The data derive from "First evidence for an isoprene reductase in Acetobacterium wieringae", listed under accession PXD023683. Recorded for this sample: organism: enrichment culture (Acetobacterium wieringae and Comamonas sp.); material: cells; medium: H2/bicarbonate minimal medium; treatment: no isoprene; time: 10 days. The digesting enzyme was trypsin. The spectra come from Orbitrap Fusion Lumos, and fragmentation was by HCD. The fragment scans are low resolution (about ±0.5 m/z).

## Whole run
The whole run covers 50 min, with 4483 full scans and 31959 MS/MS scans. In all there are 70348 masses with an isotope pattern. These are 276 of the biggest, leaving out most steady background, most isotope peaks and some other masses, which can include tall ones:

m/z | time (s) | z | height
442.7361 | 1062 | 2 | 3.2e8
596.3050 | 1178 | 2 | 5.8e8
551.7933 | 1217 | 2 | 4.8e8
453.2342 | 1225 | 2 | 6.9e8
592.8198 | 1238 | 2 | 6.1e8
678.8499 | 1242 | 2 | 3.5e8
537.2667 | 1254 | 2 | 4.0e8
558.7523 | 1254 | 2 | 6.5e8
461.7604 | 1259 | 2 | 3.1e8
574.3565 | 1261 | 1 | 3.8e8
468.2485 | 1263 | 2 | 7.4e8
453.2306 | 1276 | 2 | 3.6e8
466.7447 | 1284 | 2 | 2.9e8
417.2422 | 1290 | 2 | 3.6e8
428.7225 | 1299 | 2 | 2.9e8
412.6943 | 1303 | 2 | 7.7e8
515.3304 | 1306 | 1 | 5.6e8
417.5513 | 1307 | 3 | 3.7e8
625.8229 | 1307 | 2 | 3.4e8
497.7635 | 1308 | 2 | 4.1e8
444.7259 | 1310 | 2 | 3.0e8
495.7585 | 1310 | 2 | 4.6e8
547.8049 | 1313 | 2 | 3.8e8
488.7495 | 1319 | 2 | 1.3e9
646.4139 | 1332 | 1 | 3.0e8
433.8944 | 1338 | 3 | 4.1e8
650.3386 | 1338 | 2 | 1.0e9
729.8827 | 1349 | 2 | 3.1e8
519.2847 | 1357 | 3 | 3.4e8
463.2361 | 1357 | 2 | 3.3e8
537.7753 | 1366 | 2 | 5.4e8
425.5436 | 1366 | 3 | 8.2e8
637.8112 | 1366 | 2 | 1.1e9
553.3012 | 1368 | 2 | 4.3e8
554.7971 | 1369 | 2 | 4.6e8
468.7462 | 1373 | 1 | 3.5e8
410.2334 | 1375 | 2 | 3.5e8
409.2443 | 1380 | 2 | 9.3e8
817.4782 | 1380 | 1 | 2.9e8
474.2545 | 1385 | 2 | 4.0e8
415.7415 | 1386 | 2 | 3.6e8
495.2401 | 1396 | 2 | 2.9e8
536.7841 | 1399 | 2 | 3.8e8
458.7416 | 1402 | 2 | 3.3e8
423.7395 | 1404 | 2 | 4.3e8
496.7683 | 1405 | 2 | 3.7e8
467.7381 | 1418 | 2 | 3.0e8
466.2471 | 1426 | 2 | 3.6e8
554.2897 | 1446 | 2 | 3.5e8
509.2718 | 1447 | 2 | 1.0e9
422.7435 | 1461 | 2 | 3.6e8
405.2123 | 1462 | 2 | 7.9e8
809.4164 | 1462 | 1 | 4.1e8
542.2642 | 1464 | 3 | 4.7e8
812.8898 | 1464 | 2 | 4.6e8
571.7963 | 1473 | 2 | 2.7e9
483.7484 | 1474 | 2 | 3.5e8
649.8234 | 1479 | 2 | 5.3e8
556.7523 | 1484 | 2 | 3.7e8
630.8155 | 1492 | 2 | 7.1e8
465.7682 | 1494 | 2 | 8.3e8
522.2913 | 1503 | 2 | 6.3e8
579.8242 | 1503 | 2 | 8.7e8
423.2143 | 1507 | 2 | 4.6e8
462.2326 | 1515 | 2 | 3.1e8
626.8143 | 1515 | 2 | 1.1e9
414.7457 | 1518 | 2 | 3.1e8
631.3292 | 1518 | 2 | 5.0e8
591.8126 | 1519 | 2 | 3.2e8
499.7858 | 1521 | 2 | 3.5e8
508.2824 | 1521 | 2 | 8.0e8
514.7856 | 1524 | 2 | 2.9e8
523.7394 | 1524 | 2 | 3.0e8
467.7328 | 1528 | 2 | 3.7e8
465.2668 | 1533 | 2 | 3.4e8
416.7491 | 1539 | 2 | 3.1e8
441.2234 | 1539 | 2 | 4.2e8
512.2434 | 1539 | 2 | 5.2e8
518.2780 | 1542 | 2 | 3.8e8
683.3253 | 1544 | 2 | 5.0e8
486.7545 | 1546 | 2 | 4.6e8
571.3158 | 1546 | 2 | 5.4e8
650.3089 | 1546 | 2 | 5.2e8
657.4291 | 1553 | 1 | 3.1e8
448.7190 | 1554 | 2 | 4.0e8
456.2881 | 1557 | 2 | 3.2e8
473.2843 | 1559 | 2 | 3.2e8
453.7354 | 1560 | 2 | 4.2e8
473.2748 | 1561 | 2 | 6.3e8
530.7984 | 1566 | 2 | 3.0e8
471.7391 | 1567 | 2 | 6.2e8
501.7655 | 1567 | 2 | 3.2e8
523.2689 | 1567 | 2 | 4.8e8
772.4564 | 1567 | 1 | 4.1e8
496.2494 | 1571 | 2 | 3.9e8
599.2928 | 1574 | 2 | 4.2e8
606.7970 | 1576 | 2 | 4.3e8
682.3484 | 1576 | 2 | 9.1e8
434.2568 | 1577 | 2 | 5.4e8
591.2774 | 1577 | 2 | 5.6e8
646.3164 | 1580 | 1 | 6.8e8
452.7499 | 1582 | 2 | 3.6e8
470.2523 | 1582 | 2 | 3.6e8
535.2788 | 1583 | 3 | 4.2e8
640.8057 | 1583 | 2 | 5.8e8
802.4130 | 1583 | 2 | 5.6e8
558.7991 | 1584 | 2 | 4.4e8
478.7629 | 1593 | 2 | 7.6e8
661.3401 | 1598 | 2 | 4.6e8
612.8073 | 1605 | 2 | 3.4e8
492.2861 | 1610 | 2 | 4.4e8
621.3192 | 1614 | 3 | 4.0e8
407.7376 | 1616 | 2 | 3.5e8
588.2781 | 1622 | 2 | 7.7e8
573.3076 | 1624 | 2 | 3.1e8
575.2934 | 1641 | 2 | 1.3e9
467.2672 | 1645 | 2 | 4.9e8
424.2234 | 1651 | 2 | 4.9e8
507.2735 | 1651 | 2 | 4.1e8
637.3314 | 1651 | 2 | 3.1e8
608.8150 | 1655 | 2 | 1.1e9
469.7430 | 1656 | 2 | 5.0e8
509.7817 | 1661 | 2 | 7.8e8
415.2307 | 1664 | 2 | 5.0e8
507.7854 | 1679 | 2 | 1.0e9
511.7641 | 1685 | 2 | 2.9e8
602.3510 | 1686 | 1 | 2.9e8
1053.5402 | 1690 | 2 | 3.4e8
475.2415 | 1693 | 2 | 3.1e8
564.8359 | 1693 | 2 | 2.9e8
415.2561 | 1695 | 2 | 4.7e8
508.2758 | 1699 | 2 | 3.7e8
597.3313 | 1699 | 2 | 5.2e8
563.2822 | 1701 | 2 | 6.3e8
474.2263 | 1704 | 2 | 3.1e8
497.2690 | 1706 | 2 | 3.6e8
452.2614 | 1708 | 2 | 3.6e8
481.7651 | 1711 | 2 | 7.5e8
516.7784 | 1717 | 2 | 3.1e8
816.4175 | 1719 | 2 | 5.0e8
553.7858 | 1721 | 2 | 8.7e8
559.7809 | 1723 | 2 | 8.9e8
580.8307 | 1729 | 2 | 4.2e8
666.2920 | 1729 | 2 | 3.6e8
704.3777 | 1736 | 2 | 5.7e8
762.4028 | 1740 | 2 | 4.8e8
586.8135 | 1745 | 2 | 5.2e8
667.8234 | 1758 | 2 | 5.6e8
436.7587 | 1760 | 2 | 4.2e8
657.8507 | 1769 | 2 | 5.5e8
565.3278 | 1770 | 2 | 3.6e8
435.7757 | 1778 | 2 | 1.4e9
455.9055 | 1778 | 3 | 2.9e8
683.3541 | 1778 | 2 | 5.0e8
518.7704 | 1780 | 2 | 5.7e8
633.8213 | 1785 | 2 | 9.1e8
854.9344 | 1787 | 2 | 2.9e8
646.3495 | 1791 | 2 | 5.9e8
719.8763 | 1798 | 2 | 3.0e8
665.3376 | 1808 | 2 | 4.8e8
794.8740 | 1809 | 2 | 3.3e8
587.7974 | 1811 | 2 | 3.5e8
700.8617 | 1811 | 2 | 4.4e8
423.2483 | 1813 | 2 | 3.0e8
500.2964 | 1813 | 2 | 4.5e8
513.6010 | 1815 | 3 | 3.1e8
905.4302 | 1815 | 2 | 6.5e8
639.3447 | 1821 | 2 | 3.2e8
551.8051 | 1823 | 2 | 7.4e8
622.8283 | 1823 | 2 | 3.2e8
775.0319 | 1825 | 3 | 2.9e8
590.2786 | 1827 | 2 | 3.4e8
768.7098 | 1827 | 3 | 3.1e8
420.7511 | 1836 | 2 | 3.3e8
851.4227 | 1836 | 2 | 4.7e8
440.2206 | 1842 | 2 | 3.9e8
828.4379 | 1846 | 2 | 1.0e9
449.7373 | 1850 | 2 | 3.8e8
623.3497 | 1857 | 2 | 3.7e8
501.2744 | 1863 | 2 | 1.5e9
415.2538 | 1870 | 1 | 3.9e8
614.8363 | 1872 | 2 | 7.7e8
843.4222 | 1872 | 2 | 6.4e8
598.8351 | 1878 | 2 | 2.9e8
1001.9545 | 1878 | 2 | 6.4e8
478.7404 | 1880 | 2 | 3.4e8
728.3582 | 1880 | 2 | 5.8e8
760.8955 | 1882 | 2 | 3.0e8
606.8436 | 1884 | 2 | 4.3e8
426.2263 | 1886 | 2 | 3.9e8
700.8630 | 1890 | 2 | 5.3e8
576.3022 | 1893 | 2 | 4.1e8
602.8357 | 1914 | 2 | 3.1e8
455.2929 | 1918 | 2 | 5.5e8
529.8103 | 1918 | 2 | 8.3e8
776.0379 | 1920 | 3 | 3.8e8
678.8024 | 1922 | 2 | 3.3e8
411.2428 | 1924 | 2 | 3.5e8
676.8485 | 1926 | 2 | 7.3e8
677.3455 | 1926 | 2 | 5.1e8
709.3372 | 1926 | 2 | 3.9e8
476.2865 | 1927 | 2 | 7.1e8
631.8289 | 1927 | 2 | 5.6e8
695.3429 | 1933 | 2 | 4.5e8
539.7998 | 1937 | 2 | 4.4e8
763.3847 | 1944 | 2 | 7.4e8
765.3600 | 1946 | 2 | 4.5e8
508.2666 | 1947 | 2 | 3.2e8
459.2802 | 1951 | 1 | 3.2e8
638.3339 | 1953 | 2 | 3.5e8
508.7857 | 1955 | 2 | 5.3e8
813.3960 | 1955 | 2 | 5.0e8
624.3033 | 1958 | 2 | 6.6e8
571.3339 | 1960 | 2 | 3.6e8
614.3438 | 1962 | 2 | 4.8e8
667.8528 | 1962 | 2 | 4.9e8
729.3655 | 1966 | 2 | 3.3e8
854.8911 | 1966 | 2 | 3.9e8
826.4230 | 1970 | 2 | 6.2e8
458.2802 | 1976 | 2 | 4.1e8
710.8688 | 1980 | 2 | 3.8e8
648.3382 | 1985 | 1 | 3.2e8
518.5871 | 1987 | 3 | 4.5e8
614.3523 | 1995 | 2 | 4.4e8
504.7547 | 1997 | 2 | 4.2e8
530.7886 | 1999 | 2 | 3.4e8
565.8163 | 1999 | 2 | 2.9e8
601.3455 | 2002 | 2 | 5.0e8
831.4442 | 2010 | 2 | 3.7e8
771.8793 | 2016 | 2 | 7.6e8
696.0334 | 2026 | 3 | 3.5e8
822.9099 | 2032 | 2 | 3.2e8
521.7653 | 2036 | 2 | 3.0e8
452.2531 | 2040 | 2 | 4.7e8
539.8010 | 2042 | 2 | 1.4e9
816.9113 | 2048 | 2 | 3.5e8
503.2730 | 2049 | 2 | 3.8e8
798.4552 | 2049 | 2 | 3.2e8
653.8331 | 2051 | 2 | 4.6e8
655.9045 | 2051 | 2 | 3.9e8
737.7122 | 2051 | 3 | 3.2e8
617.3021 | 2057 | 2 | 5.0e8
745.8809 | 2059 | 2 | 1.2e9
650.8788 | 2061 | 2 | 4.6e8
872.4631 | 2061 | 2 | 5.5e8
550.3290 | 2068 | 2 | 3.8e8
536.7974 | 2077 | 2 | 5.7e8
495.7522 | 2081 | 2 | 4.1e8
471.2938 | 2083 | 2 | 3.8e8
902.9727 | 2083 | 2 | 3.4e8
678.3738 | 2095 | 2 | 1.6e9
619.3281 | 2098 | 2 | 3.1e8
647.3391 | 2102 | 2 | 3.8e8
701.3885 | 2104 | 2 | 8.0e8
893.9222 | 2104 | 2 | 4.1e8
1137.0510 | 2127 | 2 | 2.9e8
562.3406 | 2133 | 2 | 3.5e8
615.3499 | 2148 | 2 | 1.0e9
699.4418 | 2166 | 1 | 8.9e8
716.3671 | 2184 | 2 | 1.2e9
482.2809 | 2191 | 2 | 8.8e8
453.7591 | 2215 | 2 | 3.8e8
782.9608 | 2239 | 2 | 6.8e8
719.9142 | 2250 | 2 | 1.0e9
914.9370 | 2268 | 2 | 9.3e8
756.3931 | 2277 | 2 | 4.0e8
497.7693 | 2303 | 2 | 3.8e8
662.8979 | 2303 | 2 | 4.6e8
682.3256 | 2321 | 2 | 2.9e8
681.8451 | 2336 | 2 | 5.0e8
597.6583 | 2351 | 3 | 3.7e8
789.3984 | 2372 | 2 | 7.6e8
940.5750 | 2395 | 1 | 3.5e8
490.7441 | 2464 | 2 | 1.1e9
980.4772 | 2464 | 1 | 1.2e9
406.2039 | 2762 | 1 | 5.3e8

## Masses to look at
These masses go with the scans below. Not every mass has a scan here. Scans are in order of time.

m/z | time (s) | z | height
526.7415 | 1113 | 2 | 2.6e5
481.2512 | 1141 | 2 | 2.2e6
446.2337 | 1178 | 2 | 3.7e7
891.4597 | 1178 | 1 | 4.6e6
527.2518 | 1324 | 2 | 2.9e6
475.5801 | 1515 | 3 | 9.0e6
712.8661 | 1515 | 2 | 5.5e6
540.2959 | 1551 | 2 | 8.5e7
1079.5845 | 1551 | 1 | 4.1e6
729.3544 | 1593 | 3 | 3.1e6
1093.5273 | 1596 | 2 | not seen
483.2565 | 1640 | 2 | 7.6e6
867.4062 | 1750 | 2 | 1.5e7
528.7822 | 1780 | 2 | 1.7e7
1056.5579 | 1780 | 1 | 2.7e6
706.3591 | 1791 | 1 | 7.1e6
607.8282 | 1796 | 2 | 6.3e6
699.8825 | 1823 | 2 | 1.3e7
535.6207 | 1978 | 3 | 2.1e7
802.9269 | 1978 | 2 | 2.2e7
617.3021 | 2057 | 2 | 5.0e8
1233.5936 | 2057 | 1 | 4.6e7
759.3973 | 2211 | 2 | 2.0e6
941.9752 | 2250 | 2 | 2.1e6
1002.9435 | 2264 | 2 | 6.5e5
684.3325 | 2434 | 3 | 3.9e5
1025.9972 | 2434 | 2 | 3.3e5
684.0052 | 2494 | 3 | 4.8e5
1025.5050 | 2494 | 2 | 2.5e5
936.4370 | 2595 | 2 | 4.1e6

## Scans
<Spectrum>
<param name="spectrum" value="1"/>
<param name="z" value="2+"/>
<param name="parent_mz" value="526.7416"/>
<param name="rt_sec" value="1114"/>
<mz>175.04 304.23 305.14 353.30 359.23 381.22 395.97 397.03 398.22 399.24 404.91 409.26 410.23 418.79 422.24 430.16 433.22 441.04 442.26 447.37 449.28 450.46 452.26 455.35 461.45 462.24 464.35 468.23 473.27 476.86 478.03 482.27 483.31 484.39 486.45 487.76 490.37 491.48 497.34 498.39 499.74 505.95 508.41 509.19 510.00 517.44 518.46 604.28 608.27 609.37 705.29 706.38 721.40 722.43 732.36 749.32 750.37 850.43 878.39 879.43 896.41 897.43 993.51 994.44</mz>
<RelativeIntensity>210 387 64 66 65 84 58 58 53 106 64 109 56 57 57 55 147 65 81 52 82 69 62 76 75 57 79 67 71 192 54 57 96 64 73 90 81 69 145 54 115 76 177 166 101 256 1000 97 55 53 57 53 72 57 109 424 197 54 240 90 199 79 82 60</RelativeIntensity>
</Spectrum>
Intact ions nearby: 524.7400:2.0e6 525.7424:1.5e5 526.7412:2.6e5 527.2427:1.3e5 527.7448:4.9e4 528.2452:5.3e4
Interpretation: RYENGEER (firm, 99%)
Annotation: [(175.04, "y1"), (304.23, "y2"), (433.22, "y3"), (449.28, "b3"), (473.27, "y4-NH3"), (490.37, "y4"), (604.28, "y5"), (732.36, "b6-NH3"), (749.32, "b6"), (750.37, "b6 isotope"), (850.43, "a7"), (878.39, "b7"), (879.43, "b7 isotope"), (896.41, "y7"), (897.43, "y7 isotope")]

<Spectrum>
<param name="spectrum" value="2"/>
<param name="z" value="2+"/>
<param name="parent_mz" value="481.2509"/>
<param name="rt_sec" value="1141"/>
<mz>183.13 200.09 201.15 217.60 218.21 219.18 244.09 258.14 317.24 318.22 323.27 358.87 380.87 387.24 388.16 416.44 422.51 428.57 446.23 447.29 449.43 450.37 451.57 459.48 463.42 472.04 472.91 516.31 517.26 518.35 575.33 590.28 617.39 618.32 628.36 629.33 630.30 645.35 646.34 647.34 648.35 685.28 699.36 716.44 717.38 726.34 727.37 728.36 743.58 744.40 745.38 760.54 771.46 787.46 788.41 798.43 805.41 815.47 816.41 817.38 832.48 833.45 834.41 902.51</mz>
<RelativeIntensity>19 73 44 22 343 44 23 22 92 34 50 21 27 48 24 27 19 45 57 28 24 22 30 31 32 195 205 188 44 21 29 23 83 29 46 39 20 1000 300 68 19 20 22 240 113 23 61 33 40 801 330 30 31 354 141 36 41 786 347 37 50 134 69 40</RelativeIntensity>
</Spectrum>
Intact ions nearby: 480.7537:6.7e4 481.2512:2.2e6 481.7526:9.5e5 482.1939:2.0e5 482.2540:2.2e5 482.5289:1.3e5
Interpretation: RTEEEVAK (firm, 99%)
Annotation: [(218.21, "y2"), (258.14, "b2"), (317.24, "y3"), (387.24, "b3"), (446.23, "y4"), (472.04, "prec-H2O++"), (516.31, "b4"), (517.26, "b4 isotope"), (575.33, "y5"), (617.39, "a5"), (628.36, "b5-NH3"), (645.35, "b5"), (646.34, "b5 isotope"), (716.44, "a6"), (726.34, "b6-H2O"), (727.37, "b6-NH3"), (728.36, "b6-NH3 isotope"), (744.40, "b6"), (745.38, "b6 isotope"), (787.46, "a7 or y7-H2O"), (798.43, "b7-NH3"), (805.41, "y7"), (815.47, "b7"), (816.41, "b7 isotope")]

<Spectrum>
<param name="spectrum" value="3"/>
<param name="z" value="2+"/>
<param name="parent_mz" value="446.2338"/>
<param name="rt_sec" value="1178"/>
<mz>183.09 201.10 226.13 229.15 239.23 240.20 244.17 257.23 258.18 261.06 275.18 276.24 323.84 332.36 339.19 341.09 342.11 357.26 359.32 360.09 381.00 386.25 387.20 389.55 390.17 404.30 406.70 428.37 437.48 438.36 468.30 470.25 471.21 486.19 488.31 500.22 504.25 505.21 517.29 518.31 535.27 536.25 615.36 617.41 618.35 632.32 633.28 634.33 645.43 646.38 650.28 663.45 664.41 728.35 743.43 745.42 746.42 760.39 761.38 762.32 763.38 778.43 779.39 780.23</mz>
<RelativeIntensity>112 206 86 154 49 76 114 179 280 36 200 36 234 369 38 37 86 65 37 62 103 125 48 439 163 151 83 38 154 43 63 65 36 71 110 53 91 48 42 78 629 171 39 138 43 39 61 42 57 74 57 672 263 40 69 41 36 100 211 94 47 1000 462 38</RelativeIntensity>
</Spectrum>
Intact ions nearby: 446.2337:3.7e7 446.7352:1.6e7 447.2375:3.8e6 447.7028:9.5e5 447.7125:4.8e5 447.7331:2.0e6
Interpretation: LDKMEQK (firm, 99%)
Annotation: [(201.10, "a2"), (229.15, "b2"), (257.23, "y2-H2O"), (258.18, "y2-NH3"), (275.18, "y2"), (332.36, "y5++"), (339.19, "b3-H2O"), (357.26, "b3"), (386.25, "y3-H2O"), (389.55, "y6++"), (404.30, "y3"), (437.48, "prec-H2O++"), (470.25, "b4-H2O"), (488.31, "b4"), (517.29, "y4-H2O"), (518.31, "y4-NH3"), (535.27, "y4"), (536.25, "y4 isotope"), (617.41, "b5"), (618.35, "b5 isotope"), (645.43, "y5-H2O"), (646.38, "y5-NH3"), (663.45, "y5"), (664.41, "y5 isotope"), (728.35, "b6-NH3"), (745.42, "b6"), (760.39, "y6-H2O"), (761.38, "y6-NH3"), (762.32, "y6-NH3 isotope"), (778.43, "y6"), (779.39, "y6 isotope")]

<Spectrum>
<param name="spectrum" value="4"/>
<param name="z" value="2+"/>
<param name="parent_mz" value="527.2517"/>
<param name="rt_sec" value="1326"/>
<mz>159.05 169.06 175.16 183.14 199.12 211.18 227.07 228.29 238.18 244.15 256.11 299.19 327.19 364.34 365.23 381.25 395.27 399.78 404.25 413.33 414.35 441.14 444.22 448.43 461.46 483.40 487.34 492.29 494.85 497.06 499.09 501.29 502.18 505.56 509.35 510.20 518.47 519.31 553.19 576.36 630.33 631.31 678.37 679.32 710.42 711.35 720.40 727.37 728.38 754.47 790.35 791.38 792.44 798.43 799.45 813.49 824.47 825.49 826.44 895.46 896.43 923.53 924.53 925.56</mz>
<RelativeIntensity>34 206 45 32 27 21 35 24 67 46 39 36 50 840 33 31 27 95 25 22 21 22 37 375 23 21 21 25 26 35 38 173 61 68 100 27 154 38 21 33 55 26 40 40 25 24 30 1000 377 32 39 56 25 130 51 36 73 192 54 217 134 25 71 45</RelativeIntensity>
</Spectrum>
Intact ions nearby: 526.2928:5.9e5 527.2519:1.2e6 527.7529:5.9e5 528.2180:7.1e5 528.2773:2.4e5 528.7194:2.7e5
Interpretation: GTPAPEGPGDR (firm, 99%)
Annotation: [(159.05, "b2"), (175.16, "y1"), (238.18, "b3-H2O"), (256.11, "b3"), (299.19, "a4"), (327.19, "b4"), (364.34, "y7++"), (399.78, "y8++"), (444.22, "y4"), (448.43, "y9++"), (501.29, "y5"), (502.18, "y5 isotope"), (518.47, "prec-H2O++"), (630.33, "y6"), (631.31, "y6 isotope"), (710.42, "y7-NH3"), (727.37, "y7"), (728.38, "y7 isotope"), (798.43, "y8"), (799.45, "y8 isotope"), (895.46, "y9"), (896.43, "y9 isotope")]

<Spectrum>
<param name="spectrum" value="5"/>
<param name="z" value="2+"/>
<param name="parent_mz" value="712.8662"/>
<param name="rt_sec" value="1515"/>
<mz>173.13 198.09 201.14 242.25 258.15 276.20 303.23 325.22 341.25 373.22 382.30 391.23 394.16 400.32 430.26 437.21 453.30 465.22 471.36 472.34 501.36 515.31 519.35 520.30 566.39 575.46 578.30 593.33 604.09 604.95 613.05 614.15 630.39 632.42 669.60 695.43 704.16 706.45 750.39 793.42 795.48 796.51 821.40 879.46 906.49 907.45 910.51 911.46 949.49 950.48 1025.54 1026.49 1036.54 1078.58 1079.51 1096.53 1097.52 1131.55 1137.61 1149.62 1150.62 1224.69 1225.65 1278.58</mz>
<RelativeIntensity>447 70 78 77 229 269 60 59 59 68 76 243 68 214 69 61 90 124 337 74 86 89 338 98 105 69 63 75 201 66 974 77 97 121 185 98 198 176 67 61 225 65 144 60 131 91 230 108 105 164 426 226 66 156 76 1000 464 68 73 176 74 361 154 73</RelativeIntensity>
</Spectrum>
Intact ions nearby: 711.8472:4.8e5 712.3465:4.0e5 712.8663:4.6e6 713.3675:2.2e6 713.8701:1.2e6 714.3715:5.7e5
Interpretation: SLKADDYIKDEK (firm, 99%)
Annotation: [(173.13, "a2"), (201.14, "b2"), (258.15, "y2-H2O"), (276.20, "y2"), (373.22, "y3-H2O"), (382.30, "b4-H2O"), (391.23, "y3"), (400.32, "b4"), (501.36, "y4-H2O"), (515.31, "b5"), (519.35, "y4"), (520.30, "y4 isotope"), (575.46, "b10++"), (604.09, "y10-H2O++"), (613.05, "y10++"), (630.39, "b6"), (632.42, "y5"), (669.60, "y11++"), (704.16, "prec-H2O++"), (793.42, "b7"), (795.48, "y6"), (796.51, "y6 isotope"), (906.49, "b8"), (907.45, "b8 isotope"), (910.51, "y7"), (911.46, "y7 isotope"), (1025.54, "y8"), (1026.49, "y8 isotope"), (1078.58, "y9-H2O"), (1096.53, "y9"), (1097.52, "y9 isotope"), (1131.55, "b10-H2O"), (1149.62, "b10"), (1150.62, "b10 isotope"), (1224.69, "y10"), (1225.65, "y10 isotope"), (1278.58, "b11")]

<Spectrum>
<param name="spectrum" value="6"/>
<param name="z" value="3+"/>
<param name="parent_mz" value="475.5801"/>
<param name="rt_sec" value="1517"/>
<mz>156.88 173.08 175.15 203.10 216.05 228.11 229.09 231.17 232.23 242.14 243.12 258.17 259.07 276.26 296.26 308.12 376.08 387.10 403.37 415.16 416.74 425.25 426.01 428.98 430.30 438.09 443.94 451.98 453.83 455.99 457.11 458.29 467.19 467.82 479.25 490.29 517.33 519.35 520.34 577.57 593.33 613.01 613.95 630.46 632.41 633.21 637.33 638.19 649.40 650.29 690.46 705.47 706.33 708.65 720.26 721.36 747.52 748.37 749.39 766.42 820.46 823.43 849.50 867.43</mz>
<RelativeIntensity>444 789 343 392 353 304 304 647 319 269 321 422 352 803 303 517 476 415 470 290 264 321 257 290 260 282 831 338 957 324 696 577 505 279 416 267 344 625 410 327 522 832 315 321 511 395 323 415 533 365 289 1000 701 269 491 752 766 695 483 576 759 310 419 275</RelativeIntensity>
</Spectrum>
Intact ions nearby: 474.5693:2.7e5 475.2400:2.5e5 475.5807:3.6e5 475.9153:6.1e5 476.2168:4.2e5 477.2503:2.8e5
Same neutral mass as scan 5, at another charge and at about the same time. Shared peaks include scan 5's b6, y2, y4, y5 and y10++.
Interpretation: SLKADDYIKDEK (good, 95%)
Annotation: [(276.26, "y2"), (453.83, "b8++"), (455.99, "y7++"), (519.35, "y4"), (613.01, "y10++"), (630.46, "b6"), (632.41, "y5")]

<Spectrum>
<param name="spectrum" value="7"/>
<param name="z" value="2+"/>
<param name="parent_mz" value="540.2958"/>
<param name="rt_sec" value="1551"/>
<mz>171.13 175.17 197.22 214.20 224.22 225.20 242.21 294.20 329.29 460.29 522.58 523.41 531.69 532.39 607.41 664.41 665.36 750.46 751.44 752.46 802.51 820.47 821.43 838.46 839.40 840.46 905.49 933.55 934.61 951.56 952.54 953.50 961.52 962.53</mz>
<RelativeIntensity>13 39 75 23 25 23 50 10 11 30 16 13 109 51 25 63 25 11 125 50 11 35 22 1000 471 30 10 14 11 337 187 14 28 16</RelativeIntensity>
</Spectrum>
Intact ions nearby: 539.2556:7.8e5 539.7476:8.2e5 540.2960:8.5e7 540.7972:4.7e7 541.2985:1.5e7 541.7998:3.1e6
Interpretation: KISSGFGVER (firm, 99%)
Annotation: [(175.17, "y1"), (214.20, "a2"), (224.22, "b2-H2O"), (242.21, "b2"), (329.29, "b3"), (460.29, "y4"), (531.69, "prec-H2O++"), (607.41, "y5"), (664.41, "y6"), (665.36, "y6 isotope"), (751.44, "y7"), (752.46, "y7 isotope"), (820.47, "y8-H2O"), (838.46, "y8"), (839.40, "y8 isotope"), (905.49, "b9"), (933.55, "y9-H2O"), (951.56, "y9"), (952.54, "y9 isotope")]

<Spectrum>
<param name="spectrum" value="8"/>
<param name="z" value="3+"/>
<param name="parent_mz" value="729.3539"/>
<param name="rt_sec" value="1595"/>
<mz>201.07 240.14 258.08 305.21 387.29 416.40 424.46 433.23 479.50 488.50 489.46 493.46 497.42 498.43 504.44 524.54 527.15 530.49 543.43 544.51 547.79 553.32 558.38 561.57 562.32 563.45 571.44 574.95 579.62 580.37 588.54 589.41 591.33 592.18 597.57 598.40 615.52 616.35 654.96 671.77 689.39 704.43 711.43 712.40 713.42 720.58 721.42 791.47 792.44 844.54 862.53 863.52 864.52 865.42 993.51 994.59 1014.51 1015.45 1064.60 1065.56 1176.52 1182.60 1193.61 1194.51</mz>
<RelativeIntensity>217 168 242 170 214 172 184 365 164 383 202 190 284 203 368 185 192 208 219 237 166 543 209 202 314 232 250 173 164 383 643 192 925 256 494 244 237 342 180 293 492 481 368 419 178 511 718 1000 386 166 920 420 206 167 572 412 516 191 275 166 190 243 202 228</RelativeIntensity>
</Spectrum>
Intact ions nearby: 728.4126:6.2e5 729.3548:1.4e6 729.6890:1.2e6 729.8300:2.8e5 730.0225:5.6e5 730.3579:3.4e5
Interpretation: QKDHVEQQEAMASLSAQASK (firm, 99%)
Annotation: [(240.14, "b2-NH3"), (305.21, "y3"), (433.23, "y4"), (497.42, "y10++ or b8++"), (504.44, "y5"), (591.33, "y6"), (592.18, "y6 isotope"), (597.57, "y12++ or b10++"), (689.39, "b12-H2O++"), (704.43, "y7"), (791.47, "y8"), (792.44, "y8 isotope"), (844.54, "y9-H2O"), (862.53, "y9"), (863.52, "y9 isotope"), (993.51, "y10 or b8"), (1064.60, "y11"), (1065.56, "y11 isotope"), (1176.52, "b10-NH3 or y12-NH3"), (1193.61, "y12 or b10")]

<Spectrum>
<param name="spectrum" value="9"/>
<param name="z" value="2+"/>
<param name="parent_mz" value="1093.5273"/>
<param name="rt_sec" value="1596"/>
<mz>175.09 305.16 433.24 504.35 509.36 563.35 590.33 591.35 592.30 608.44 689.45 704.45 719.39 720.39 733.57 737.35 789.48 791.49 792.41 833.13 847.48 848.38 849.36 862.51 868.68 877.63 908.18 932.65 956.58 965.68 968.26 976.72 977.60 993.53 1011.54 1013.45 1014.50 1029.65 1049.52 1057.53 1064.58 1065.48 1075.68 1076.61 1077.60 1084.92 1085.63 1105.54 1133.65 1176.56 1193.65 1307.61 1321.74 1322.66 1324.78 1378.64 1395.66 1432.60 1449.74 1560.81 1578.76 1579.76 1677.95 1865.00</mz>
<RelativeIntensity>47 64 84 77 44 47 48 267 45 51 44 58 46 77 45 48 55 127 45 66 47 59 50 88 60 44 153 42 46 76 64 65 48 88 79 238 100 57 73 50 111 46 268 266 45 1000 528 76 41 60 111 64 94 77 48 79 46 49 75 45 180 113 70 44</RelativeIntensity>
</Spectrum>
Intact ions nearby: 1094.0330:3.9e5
The same neutral mass as scan 8, at another charge and at about the same time. Recurring here: scan 8's y3, y4, y5, y7, y8, y9 and y11.
Interpretation: QKDHVEQQEAMASLSAQASK (firm, 99%)
Annotation: [(305.16, "y3"), (433.24, "y4"), (504.35, "y5"), (509.36, "b4"), (590.33, "b5-H2O"), (591.35, "y6 or b5-NH3"), (608.44, "b5"), (704.45, "y7"), (719.39, "b6-H2O"), (720.39, "b6-NH3"), (737.35, "b6"), (791.49, "y8"), (792.41, "y8 isotope"), (847.48, "b7-H2O"), (848.38, "b7-NH3"), (862.51, "y9"), (908.18, "y17++"), (956.58, "y18-H2O++"), (993.53, "b8 or y10"), (1029.65, "y19++"), (1064.58, "y11"), (1065.48, "y11 isotope"), (1084.92, "prec-H2O++"), (1105.54, "b9-NH3"), (1193.65, "y12"), (1307.61, "b11-NH3"), (1321.74, "y13"), (1322.66, "y13 isotope"), (1324.78, "b11"), (1378.64, "b12-NH3"), (1395.66, "b12"), (1449.74, "y14"), (1560.81, "y15-H2O"), (1578.76, "y15"), (1579.76, "y15 isotope"), (1677.95, "y16"), (1865.00, "b17-NH3")]

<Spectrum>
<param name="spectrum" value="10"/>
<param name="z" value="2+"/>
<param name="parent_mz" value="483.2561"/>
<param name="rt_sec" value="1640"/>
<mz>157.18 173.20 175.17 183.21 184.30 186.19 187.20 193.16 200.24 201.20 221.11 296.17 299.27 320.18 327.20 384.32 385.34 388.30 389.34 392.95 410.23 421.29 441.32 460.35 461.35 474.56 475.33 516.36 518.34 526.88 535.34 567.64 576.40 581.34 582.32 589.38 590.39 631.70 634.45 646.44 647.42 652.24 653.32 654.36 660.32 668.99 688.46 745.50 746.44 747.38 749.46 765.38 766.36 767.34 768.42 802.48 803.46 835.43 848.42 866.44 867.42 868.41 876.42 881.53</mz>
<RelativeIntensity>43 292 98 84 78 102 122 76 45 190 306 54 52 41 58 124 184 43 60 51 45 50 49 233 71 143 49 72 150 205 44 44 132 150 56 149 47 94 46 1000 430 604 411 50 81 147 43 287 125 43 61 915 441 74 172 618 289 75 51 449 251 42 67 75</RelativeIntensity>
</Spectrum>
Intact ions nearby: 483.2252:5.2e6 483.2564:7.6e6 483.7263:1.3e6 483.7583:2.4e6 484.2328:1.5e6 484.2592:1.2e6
Interpretation: YGVGEATIR (firm, 98%)
Annotation: [(157.18, "y1-H2O"), (175.17, "y1"), (193.16, "a2"), (221.11, "b2"), (320.18, "b3"), (389.34, "y3"), (460.35, "y4"), (461.35, "y4 isotope"), (474.56, "prec-H2O++"), (589.38, "y5"), (590.39, "y5 isotope"), (646.44, "y6"), (647.42, "y6 isotope"), (660.32, "b7-H2O"), (745.50, "y7"), (746.44, "y7 isotope"), (802.48, "y8"), (803.46, "y8 isotope")]

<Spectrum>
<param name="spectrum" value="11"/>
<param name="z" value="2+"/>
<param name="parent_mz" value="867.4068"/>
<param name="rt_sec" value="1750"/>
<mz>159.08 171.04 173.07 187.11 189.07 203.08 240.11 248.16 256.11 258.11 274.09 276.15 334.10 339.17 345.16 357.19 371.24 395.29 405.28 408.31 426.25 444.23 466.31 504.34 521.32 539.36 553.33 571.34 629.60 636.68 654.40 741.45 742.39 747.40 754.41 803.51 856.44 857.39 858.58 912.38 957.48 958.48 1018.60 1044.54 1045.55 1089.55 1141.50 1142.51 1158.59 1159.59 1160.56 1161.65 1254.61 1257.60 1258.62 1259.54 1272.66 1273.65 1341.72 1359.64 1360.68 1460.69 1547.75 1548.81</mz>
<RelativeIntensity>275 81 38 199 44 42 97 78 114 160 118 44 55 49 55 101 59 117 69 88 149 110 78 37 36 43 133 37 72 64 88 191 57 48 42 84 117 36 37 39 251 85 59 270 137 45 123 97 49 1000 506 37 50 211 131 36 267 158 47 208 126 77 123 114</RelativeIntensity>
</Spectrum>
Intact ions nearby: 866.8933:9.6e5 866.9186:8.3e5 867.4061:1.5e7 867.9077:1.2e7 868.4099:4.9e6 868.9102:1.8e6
Interpretation: SVSTSLN[Deamidated]STDSTSAFTK (good, 90%)
Annotation: [(159.08, "a2"), (187.11, "b2"), (248.16, "y2"), (256.11, "b3-H2O"), (274.09, "b3"), (357.19, "b4-H2O"), (395.29, "y3"), (444.23, "b5-H2O"), (466.31, "y4"), (553.33, "y5"), (571.34, "y11-H2O++"), (654.40, "y6"), (741.45, "y7"), (742.39, "y7 isotope"), (856.44, "y8"), (857.39, "y8 isotope"), (858.58, "prec-H2O++"), (957.48, "y9"), (958.48, "y9 isotope"), (1044.54, "y10"), (1045.55, "y10 isotope"), (1141.50, "y11-H2O"), (1159.59, "y11"), (1160.56, "y11 isotope"), (1254.61, "y12-H2O"), (1272.66, "y12"), (1273.65, "y12 isotope"), (1341.72, "y13-H2O"), (1359.64, "y13"), (1360.68, "y13 isotope"), (1460.69, "y14"), (1547.75, "y15"), (1548.81, "y15 isotope")]

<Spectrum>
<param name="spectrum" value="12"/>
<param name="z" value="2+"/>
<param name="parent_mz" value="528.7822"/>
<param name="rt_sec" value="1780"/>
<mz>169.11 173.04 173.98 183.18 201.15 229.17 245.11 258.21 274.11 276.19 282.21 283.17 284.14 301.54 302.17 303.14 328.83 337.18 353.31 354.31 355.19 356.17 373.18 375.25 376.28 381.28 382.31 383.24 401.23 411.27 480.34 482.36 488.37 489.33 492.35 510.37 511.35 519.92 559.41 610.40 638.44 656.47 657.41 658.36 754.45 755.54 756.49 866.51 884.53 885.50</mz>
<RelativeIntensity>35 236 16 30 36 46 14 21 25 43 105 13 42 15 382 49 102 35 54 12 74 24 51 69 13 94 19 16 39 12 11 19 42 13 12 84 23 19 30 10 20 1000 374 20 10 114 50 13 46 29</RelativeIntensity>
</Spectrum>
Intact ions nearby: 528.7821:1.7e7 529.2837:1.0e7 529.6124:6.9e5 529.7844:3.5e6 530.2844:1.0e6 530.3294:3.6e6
Interpretation: GDEVPALVEK (firm, 99%)
Annotation: [(173.04, "b2"), (258.21, "y2-H2O"), (274.11, "a3"), (276.19, "y2"), (284.14, "b3-H2O"), (302.17, "b3"), (328.83, "y6++"), (373.18, "a4"), (375.25, "y3"), (376.28, "y3 isotope"), (401.23, "b4"), (488.37, "y4"), (489.33, "y4 isotope"), (559.41, "y5"), (656.47, "y6"), (657.41, "y6 isotope"), (755.54, "y7"), (756.49, "y7 isotope"), (884.53, "y8"), (885.50, "y8 isotope")]

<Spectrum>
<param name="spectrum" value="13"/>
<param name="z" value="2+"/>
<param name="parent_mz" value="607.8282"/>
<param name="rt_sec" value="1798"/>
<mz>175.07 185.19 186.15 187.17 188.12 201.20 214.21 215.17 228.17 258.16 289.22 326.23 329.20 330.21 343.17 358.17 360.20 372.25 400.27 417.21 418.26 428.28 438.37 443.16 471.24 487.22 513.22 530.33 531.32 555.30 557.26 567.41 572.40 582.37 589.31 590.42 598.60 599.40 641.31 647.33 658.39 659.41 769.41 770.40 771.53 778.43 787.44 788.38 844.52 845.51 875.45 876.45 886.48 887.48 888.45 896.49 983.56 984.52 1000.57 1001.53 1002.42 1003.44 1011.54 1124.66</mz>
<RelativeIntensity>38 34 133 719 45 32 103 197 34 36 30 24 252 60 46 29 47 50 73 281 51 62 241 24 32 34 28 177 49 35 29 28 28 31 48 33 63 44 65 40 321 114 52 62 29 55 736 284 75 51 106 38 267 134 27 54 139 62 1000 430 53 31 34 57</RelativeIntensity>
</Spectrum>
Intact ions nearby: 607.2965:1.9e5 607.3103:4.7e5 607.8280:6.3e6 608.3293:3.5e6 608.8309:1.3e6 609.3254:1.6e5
Interpretation: TINVEQLGANR (firm, 99%)
Annotation: [(175.07, "y1"), (187.17, "a2"), (215.17, "b2"), (289.22, "y2"), (329.20, "b3"), (343.17, "y3-NH3"), (360.20, "y3"), (417.21, "y4"), (418.26, "y4 isotope"), (428.28, "b4"), (513.22, "y5-NH3"), (530.33, "y5"), (531.32, "y5 isotope"), (641.31, "y6-NH3"), (658.39, "y6"), (659.41, "y6 isotope"), (769.41, "y7-H2O"), (787.44, "y7"), (788.38, "y7 isotope"), (886.48, "y8"), (887.48, "y8 isotope"), (983.56, "y9-NH3"), (984.52, "y9-NH3 isotope"), (1000.57, "y9"), (1001.53, "y9 isotope")]

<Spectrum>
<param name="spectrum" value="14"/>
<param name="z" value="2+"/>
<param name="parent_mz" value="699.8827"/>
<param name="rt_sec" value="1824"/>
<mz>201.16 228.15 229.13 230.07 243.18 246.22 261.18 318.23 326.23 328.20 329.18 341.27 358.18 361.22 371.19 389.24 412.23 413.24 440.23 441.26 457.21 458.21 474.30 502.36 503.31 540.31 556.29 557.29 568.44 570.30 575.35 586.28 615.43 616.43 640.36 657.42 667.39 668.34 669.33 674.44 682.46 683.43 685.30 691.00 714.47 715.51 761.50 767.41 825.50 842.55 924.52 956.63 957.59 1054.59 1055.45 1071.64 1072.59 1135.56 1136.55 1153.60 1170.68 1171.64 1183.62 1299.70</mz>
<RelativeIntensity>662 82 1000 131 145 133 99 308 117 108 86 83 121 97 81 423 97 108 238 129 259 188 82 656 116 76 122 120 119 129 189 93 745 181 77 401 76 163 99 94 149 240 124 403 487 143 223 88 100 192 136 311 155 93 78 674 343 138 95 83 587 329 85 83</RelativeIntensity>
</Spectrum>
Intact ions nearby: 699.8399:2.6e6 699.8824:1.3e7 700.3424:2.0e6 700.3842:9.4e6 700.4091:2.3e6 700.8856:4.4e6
Interpretation: VEVDNQVILAGNK (firm, 99%)
Annotation: [(201.16, "a2"), (229.13, "b2"), (243.18, "y2-H2O"), (261.18, "y2"), (318.23, "y3"), (328.20, "b3"), (371.19, "y4-H2O"), (389.24, "y4"), (502.36, "y5"), (503.31, "y5 isotope"), (540.31, "b5-NH3"), (557.29, "b5"), (615.43, "y6"), (616.43, "y6 isotope"), (667.39, "b6-H2O"), (668.34, "b6-NH3"), (685.30, "b6"), (691.00, "prec-H2O++"), (714.47, "y7"), (715.51, "y7 isotope"), (767.41, "b7-NH3"), (825.50, "y8-NH3"), (842.55, "y8"), (956.63, "y9"), (957.59, "y9 isotope"), (1054.59, "y10-NH3"), (1055.45, "y10-NH3 isotope"), (1071.64, "y10"), (1072.59, "y10 isotope"), (1170.68, "y11"), (1171.64, "y11 isotope"), (1299.70, "y12")]

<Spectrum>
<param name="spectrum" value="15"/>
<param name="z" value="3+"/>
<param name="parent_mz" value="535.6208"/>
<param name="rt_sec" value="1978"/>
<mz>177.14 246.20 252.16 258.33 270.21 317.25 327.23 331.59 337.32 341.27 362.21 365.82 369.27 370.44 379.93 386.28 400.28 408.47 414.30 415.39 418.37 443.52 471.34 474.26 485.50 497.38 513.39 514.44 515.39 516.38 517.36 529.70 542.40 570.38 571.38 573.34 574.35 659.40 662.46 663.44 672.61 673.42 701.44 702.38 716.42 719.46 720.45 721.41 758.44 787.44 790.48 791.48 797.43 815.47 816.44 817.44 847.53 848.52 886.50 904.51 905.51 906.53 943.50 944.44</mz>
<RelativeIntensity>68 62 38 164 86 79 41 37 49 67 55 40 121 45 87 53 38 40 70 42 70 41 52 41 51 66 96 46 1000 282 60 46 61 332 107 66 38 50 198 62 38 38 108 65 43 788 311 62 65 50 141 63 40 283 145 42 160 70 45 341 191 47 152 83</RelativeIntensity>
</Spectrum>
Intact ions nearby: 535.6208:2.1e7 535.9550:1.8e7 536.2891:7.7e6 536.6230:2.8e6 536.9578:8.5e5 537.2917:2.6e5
Interpretation: DKGIVGMGGAGFPTAVK (firm, 99%)
Annotation: [(246.20, "y2"), (258.33, "y5++"), (317.25, "y3"), (379.93, "b8++"), (400.28, "y4-H2O"), (414.30, "b4"), (418.37, "y4"), (513.39, "b5"), (515.39, "y5"), (516.38, "y5 isotope"), (570.38, "b6"), (571.38, "b6 isotope"), (662.46, "y6"), (663.44, "y6 isotope"), (701.44, "b7"), (719.46, "y7"), (720.45, "y7 isotope"), (758.44, "b8"), (790.48, "y8"), (791.48, "y8 isotope"), (797.43, "b9-H2O"), (815.47, "b9"), (816.44, "b9 isotope"), (847.53, "y9"), (848.52, "y9 isotope"), (886.50, "b10"), (904.51, "y10"), (905.51, "y10 isotope"), (943.50, "b11"), (944.44, "b11 isotope")]

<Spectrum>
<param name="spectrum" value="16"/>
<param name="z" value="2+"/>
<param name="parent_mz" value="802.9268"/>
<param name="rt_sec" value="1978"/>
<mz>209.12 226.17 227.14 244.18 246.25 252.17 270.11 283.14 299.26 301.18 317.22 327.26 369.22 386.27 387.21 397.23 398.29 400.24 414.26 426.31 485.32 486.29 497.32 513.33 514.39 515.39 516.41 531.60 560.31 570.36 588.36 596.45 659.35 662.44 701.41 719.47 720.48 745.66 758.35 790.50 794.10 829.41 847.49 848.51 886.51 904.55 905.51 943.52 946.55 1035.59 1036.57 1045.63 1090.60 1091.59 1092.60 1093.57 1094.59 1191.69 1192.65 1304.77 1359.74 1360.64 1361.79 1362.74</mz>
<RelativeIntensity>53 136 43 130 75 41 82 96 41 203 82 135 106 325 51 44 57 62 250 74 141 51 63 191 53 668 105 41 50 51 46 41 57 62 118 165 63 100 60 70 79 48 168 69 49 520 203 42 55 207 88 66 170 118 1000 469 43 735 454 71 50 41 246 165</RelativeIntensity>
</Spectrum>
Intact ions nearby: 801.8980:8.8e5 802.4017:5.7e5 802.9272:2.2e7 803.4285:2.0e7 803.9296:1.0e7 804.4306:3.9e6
Same neutral mass as scan 15, at another charge and at about the same time. The peaks in common include that scan's y2, y3, y5, y6, y7, y8, y9 and y10.
Interpretation: DKGIVGMGGAGFPTAVK (firm, 99%)
Annotation: [(226.17, "b2-H2O"), (244.18, "b2"), (246.25, "y2"), (283.14, "b3-H2O"), (299.26, "y3-H2O"), (301.18, "b3"), (317.22, "y3"), (386.27, "a4"), (397.23, "b4-NH3"), (400.24, "y4-H2O"), (414.26, "b4"), (485.32, "a5"), (497.32, "y5-H2O"), (513.33, "b5"), (514.39, "b5 isotope"), (515.39, "y5"), (516.41, "y5 isotope"), (570.36, "b6"), (596.45, "y13++"), (662.44, "y6"), (701.41, "b7"), (719.47, "y7"), (720.48, "y7 isotope"), (745.66, "y16++"), (758.35, "b8"), (790.50, "y8"), (794.10, "prec-H2O++"), (829.41, "y9-H2O"), (847.49, "y9"), (848.51, "y9 isotope"), (904.55, "y10"), (905.51, "y10 isotope"), (943.52, "b11"), (1035.59, "y11"), (1036.57, "y11 isotope"), (1090.60, "b12"), (1091.59, "b12 isotope"), (1092.60, "y12"), (1093.57, "y12 isotope"), (1191.69, "y13"), (1192.65, "y13 isotope"), (1304.77, "y14"), (1359.74, "b15"), (1360.64, "b15 isotope"), (1361.79, "y15"), (1362.74, "y15 isotope")]

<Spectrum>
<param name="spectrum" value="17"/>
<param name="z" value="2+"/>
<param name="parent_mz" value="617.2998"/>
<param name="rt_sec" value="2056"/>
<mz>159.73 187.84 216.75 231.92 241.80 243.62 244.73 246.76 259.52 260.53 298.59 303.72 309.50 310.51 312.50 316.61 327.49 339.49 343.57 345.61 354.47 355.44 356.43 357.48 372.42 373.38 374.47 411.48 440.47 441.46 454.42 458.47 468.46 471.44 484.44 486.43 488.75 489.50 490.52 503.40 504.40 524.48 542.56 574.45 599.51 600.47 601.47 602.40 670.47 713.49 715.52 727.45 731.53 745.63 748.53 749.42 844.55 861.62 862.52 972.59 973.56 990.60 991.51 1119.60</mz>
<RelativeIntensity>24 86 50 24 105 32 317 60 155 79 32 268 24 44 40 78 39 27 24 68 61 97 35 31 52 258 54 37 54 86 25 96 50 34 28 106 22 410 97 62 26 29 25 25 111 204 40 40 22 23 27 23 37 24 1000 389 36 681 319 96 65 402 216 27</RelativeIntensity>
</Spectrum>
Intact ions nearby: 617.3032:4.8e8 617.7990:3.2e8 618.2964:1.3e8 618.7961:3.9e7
Interpretation: GGEELMQWGVK (firm, 99%)
Annotation: [(355.44, "b4-H2O"), (373.38, "b4"), (374.47, "b4 isotope"), (458.47, "a5"), (468.46, "b5-H2O"), (471.44, "y4-H2O"), (486.43, "b5"), (489.50, "y4"), (490.52, "y4 isotope"), (599.51, "b6-H2O or y5-H2O"), (600.47, "y5-NH3"), (601.47, "y5-NH3 isotope"), (727.45, "b7-H2O"), (731.53, "y6-NH3"), (745.63, "b7"), (748.53, "y6"), (749.42, "y6 isotope"), (844.55, "y7-NH3"), (861.62, "y7"), (862.52, "y7 isotope"), (972.59, "y8-H2O"), (990.60, "y8"), (991.51, "y8 isotope"), (1119.60, "y9")]

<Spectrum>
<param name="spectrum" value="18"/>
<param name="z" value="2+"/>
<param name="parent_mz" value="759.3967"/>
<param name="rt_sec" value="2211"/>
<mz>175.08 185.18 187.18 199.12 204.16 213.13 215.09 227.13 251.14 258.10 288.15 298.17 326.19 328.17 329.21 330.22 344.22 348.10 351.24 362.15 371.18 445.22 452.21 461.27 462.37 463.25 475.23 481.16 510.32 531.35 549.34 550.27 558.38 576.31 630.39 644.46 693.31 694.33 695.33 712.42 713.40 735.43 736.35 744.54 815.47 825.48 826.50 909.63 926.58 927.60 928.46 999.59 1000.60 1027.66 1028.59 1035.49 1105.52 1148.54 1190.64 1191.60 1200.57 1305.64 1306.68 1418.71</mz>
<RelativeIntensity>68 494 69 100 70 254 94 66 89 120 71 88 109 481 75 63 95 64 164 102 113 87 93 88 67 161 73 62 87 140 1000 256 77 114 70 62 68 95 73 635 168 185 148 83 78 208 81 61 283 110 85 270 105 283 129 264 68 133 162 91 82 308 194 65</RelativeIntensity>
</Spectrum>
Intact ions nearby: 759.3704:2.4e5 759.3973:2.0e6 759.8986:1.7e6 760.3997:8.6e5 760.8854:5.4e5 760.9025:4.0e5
Interpretation: VLDYTTIYPTFGK (firm, 99%)
Annotation: [(185.18, "a2"), (187.18, "y2-NH3"), (204.16, "y2"), (213.13, "b2"), (328.17, "b3"), (351.24, "y3"), (452.21, "y4"), (463.25, "a4"), (531.35, "y5-H2O"), (549.34, "y5"), (550.27, "y5 isotope"), (644.46, "y11-H2O++"), (693.31, "b6"), (694.33, "y6-H2O"), (712.42, "y6"), (713.40, "y6 isotope"), (825.48, "y7"), (826.50, "y7 isotope"), (909.63, "y8-NH3"), (926.58, "y8"), (927.60, "y8 isotope"), (1027.66, "y9"), (1028.59, "y9 isotope"), (1190.64, "y10"), (1191.60, "y10 isotope"), (1305.64, "y11"), (1306.68, "y11 isotope"), (1418.71, "y12")]

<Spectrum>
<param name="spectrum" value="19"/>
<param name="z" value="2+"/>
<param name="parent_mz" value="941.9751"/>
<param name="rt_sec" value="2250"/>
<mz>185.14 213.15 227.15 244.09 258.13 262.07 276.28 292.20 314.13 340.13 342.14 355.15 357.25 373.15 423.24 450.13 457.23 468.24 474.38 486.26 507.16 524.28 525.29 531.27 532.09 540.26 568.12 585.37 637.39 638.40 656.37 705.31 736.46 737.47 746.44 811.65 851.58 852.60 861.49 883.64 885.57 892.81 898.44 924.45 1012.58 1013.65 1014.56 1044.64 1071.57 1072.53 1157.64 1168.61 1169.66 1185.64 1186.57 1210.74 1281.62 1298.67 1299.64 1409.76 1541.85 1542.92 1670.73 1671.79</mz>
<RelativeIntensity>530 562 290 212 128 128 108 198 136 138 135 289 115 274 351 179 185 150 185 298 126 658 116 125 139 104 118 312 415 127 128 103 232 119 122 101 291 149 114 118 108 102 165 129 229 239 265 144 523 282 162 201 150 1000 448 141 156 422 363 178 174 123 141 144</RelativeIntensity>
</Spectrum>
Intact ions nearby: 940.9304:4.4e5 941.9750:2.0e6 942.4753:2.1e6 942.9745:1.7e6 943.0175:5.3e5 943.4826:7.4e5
Interpretation: LVEDQINGYDVLTFEK (firm, 99%)
Annotation: [(185.14, "a2"), (213.15, "b2"), (258.13, "y2-H2O"), (276.28, "y2"), (314.13, "a3"), (342.14, "b3"), (423.24, "y3"), (457.23, "b4"), (524.28, "y4"), (525.29, "y4 isotope"), (585.37, "b5"), (637.39, "y5"), (638.40, "y5 isotope"), (736.46, "y6"), (737.47, "y6 isotope"), (851.58, "y7"), (852.60, "y7 isotope"), (885.57, "y15++"), (1014.56, "y8"), (1071.57, "y9"), (1072.53, "y9 isotope"), (1168.61, "y10-NH3"), (1169.66, "y10-NH3 isotope"), (1185.64, "y10"), (1186.57, "y10 isotope"), (1281.62, "y11-NH3"), (1298.67, "y11"), (1299.64, "y11 isotope"), (1409.76, "y12-NH3"), (1541.85, "y13"), (1542.92, "y13 isotope"), (1670.73, "y14"), (1671.79, "y14 isotope")]

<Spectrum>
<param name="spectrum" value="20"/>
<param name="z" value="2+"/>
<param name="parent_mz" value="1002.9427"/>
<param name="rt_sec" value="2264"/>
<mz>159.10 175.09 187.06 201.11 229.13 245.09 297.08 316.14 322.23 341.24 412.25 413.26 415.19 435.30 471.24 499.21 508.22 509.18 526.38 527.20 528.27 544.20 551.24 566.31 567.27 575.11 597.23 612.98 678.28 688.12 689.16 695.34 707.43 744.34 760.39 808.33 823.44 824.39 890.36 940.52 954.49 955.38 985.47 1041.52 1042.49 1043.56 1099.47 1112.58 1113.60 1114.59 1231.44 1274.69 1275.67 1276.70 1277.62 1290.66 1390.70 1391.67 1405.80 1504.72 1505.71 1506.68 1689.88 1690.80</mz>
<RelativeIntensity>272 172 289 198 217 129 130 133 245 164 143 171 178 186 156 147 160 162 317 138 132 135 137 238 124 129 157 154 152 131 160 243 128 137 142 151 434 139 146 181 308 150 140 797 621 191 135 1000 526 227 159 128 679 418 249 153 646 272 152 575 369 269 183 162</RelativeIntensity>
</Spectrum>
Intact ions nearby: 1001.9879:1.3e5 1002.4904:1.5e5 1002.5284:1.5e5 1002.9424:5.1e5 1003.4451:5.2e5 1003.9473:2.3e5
Interpretation: SVEGQNDYASMQEMIFR (firm, 99%)
Annotation: [(159.10, "a2"), (175.09, "y1"), (187.06, "b2"), (316.14, "b3"), (322.23, "y2"), (435.30, "y3"), (566.31, "y4"), (597.23, "b6-H2O"), (678.28, "y5-NH3"), (695.34, "y5"), (823.44, "y6"), (824.39, "y6 isotope"), (954.49, "y7"), (955.38, "y7 isotope"), (1041.52, "y8"), (1042.49, "y8 isotope"), (1112.58, "y9"), (1113.60, "y9 isotope"), (1275.67, "y10"), (1276.70, "y10 isotope"), (1390.70, "y11"), (1391.67, "y11 isotope"), (1504.72, "y12"), (1505.71, "y12 isotope"), (1689.88, "y14"), (1690.80, "y14 isotope")]

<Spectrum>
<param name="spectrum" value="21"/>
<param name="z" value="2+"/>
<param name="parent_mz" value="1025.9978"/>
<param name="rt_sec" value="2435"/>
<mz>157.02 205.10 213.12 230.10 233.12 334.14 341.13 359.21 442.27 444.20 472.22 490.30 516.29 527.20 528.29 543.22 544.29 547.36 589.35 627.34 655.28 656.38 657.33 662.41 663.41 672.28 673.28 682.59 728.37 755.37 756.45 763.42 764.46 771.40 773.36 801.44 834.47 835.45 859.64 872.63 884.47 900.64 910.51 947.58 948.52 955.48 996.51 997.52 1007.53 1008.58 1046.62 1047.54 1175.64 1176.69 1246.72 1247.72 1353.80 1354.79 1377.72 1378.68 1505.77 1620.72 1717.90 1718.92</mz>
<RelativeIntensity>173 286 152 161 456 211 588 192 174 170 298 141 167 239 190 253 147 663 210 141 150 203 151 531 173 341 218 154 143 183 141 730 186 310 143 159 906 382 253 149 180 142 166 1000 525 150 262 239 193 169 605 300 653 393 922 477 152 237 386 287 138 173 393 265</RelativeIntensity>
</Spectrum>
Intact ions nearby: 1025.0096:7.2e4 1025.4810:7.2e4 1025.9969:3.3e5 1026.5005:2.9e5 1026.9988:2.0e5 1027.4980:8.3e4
Interpretation: TMTPDQMAEVLATN[Deamidated]GMLVK (firm, 99%)
Annotation: [(205.10, "a2"), (233.12, "b2"), (334.14, "b3"), (359.21, "y3"), (490.30, "y4"), (547.36, "y5"), (656.38, "b6-H2O"), (662.41, "y6"), (663.41, "y6 isotope"), (763.42, "y7"), (764.46, "y7 isotope"), (834.47, "y8"), (835.45, "y8 isotope"), (859.64, "y16++"), (947.58, "y9"), (948.52, "y9 isotope"), (1046.62, "y10"), (1047.54, "y10 isotope"), (1175.64, "y11"), (1176.69, "y11 isotope"), (1246.72, "y12"), (1247.72, "y12 isotope"), (1377.72, "y13"), (1378.68, "y13 isotope"), (1505.77, "y14"), (1620.72, "y15"), (1717.90, "y16"), (1718.92, "y16 isotope")]

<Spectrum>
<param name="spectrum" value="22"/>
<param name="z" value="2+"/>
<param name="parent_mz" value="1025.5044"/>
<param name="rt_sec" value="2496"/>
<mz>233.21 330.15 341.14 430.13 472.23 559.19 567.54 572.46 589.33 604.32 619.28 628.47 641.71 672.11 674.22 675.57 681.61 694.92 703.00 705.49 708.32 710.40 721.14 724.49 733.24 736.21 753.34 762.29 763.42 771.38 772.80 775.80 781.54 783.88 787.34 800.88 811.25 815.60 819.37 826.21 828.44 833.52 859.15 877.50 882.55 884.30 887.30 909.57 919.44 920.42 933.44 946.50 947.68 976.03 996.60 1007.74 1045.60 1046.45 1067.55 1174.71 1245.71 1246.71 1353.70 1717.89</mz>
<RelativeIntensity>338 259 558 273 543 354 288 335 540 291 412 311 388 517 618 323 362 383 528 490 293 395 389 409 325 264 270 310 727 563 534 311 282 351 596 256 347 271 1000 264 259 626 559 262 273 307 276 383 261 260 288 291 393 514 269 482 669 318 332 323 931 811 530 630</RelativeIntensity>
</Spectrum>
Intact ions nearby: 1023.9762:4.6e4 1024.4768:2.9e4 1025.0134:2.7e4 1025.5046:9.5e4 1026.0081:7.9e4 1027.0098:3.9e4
Interpretation: TMTPDQMAEVLATNGMLVK (firm, 99%)
Annotation: [(233.21, "b2"), (472.23, "y4-H2O"), (674.22, "b6"), (753.34, "y14++"), (762.29, "y7"), (787.34, "b7-H2O"), (815.60, "y8-H2O"), (833.52, "y8"), (859.15, "y16++"), (909.57, "y17++"), (946.50, "y9"), (1045.60, "y10"), (1046.45, "y10 isotope"), (1174.71, "y11"), (1245.71, "y12"), (1246.71, "y12 isotope")]

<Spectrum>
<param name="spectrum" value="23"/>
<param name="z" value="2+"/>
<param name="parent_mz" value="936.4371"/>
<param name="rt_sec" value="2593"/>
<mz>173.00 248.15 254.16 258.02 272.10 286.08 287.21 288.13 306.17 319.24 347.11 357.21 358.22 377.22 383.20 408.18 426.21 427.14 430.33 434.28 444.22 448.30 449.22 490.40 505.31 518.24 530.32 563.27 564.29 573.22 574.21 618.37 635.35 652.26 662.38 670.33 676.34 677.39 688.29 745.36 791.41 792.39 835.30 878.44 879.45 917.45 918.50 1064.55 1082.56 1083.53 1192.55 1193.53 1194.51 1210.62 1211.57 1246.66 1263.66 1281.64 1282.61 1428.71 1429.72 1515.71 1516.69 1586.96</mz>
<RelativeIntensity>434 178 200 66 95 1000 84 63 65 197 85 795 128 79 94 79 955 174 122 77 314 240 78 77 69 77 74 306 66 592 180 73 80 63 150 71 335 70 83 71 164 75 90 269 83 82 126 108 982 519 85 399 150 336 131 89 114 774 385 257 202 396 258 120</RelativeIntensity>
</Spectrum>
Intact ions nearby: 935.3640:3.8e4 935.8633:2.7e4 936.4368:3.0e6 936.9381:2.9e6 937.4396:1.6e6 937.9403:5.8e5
Interpretation: [Carbamyl]-ELASFAQFGSDLDEATK (good, 90%)
Annotation: [(173.00, "b1"), (248.15, "y2"), (286.08, "b2"), (319.24, "y3"), (357.21, "b3"), (358.22, "b3 isotope"), (426.21, "b4-H2O"), (427.14, "b4-H2O isotope"), (430.33, "y4-H2O"), (444.22, "b4"), (448.30, "y4"), (449.22, "y4 isotope"), (563.27, "y5"), (564.29, "y5 isotope"), (573.22, "b5-H2O"), (574.21, "b5-H2O isotope"), (662.38, "b6"), (676.34, "y6"), (677.39, "y6 isotope"), (791.41, "y7"), (792.39, "y7 isotope"), (878.44, "y8"), (879.45, "y8 isotope"), (917.45, "y9-H2O"), (918.50, "y9-NH3"), (1064.55, "y10-H2O or b10-NH3"), (1082.56, "y10"), (1083.53, "y10 isotope"), (1192.55, "y11-H2O"), (1193.53, "y11-NH3"), (1194.51, "y11-NH3 isotope"), (1210.62, "y11"), (1211.57, "y11 isotope"), (1263.66, "y12-H2O"), (1281.64, "y12"), (1282.61, "y12 isotope"), (1428.71, "y13"), (1429.72, "y13 isotope"), (1515.71, "y14"), (1516.69, "y14 isotope")]

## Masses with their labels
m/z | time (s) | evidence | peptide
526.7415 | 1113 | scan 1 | RYENGEER
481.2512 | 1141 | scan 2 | RTEEEVAK
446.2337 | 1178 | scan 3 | LDKMEQK
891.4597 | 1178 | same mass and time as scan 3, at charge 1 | LDKMEQK
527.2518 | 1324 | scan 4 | GTPAPEGPGDR
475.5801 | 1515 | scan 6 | SLKADDYIKDEK
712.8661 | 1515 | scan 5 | SLKADDYIKDEK
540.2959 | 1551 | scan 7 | KISSGFGVER
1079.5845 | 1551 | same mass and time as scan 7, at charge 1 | KISSGFGVER
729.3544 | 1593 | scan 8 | QKDHVEQQEAMASLSAQASK
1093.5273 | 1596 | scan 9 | QKDHVEQQEAMASLSAQASK
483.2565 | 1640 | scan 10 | YGVGEATIR
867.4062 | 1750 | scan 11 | SVSTSLN[Deamidated]STDSTSAFTK
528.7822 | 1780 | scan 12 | GDEVPALVEK
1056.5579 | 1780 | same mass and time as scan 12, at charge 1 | GDEVPALVEK
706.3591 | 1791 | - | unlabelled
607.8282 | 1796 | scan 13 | TINVEQLGANR
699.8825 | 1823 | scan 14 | VEVDNQVILAGNK
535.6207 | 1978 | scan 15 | DKGIVGMGGAGFPTAVK
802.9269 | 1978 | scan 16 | DKGIVGMGGAGFPTAVK
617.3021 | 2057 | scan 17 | GGEELMQWGVK
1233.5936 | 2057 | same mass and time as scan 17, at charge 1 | GGEELMQWGVK
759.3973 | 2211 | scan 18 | VLDYTTIYPTFGK
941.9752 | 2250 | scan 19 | LVEDQINGYDVLTFEK
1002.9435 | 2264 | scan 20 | SVEGQNDYASMQEMIFR
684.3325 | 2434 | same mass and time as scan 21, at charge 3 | TMTPDQMAEVLATN[Deamidated]GMLVK
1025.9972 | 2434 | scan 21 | TMTPDQMAEVLATN[Deamidated]GMLVK
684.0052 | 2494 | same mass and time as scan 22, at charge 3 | TMTPDQMAEVLATNGMLVK
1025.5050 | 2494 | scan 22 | TMTPDQMAEVLATNGMLVK
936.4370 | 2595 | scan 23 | [Carbamyl]-ELASFAQFGSDLDEATK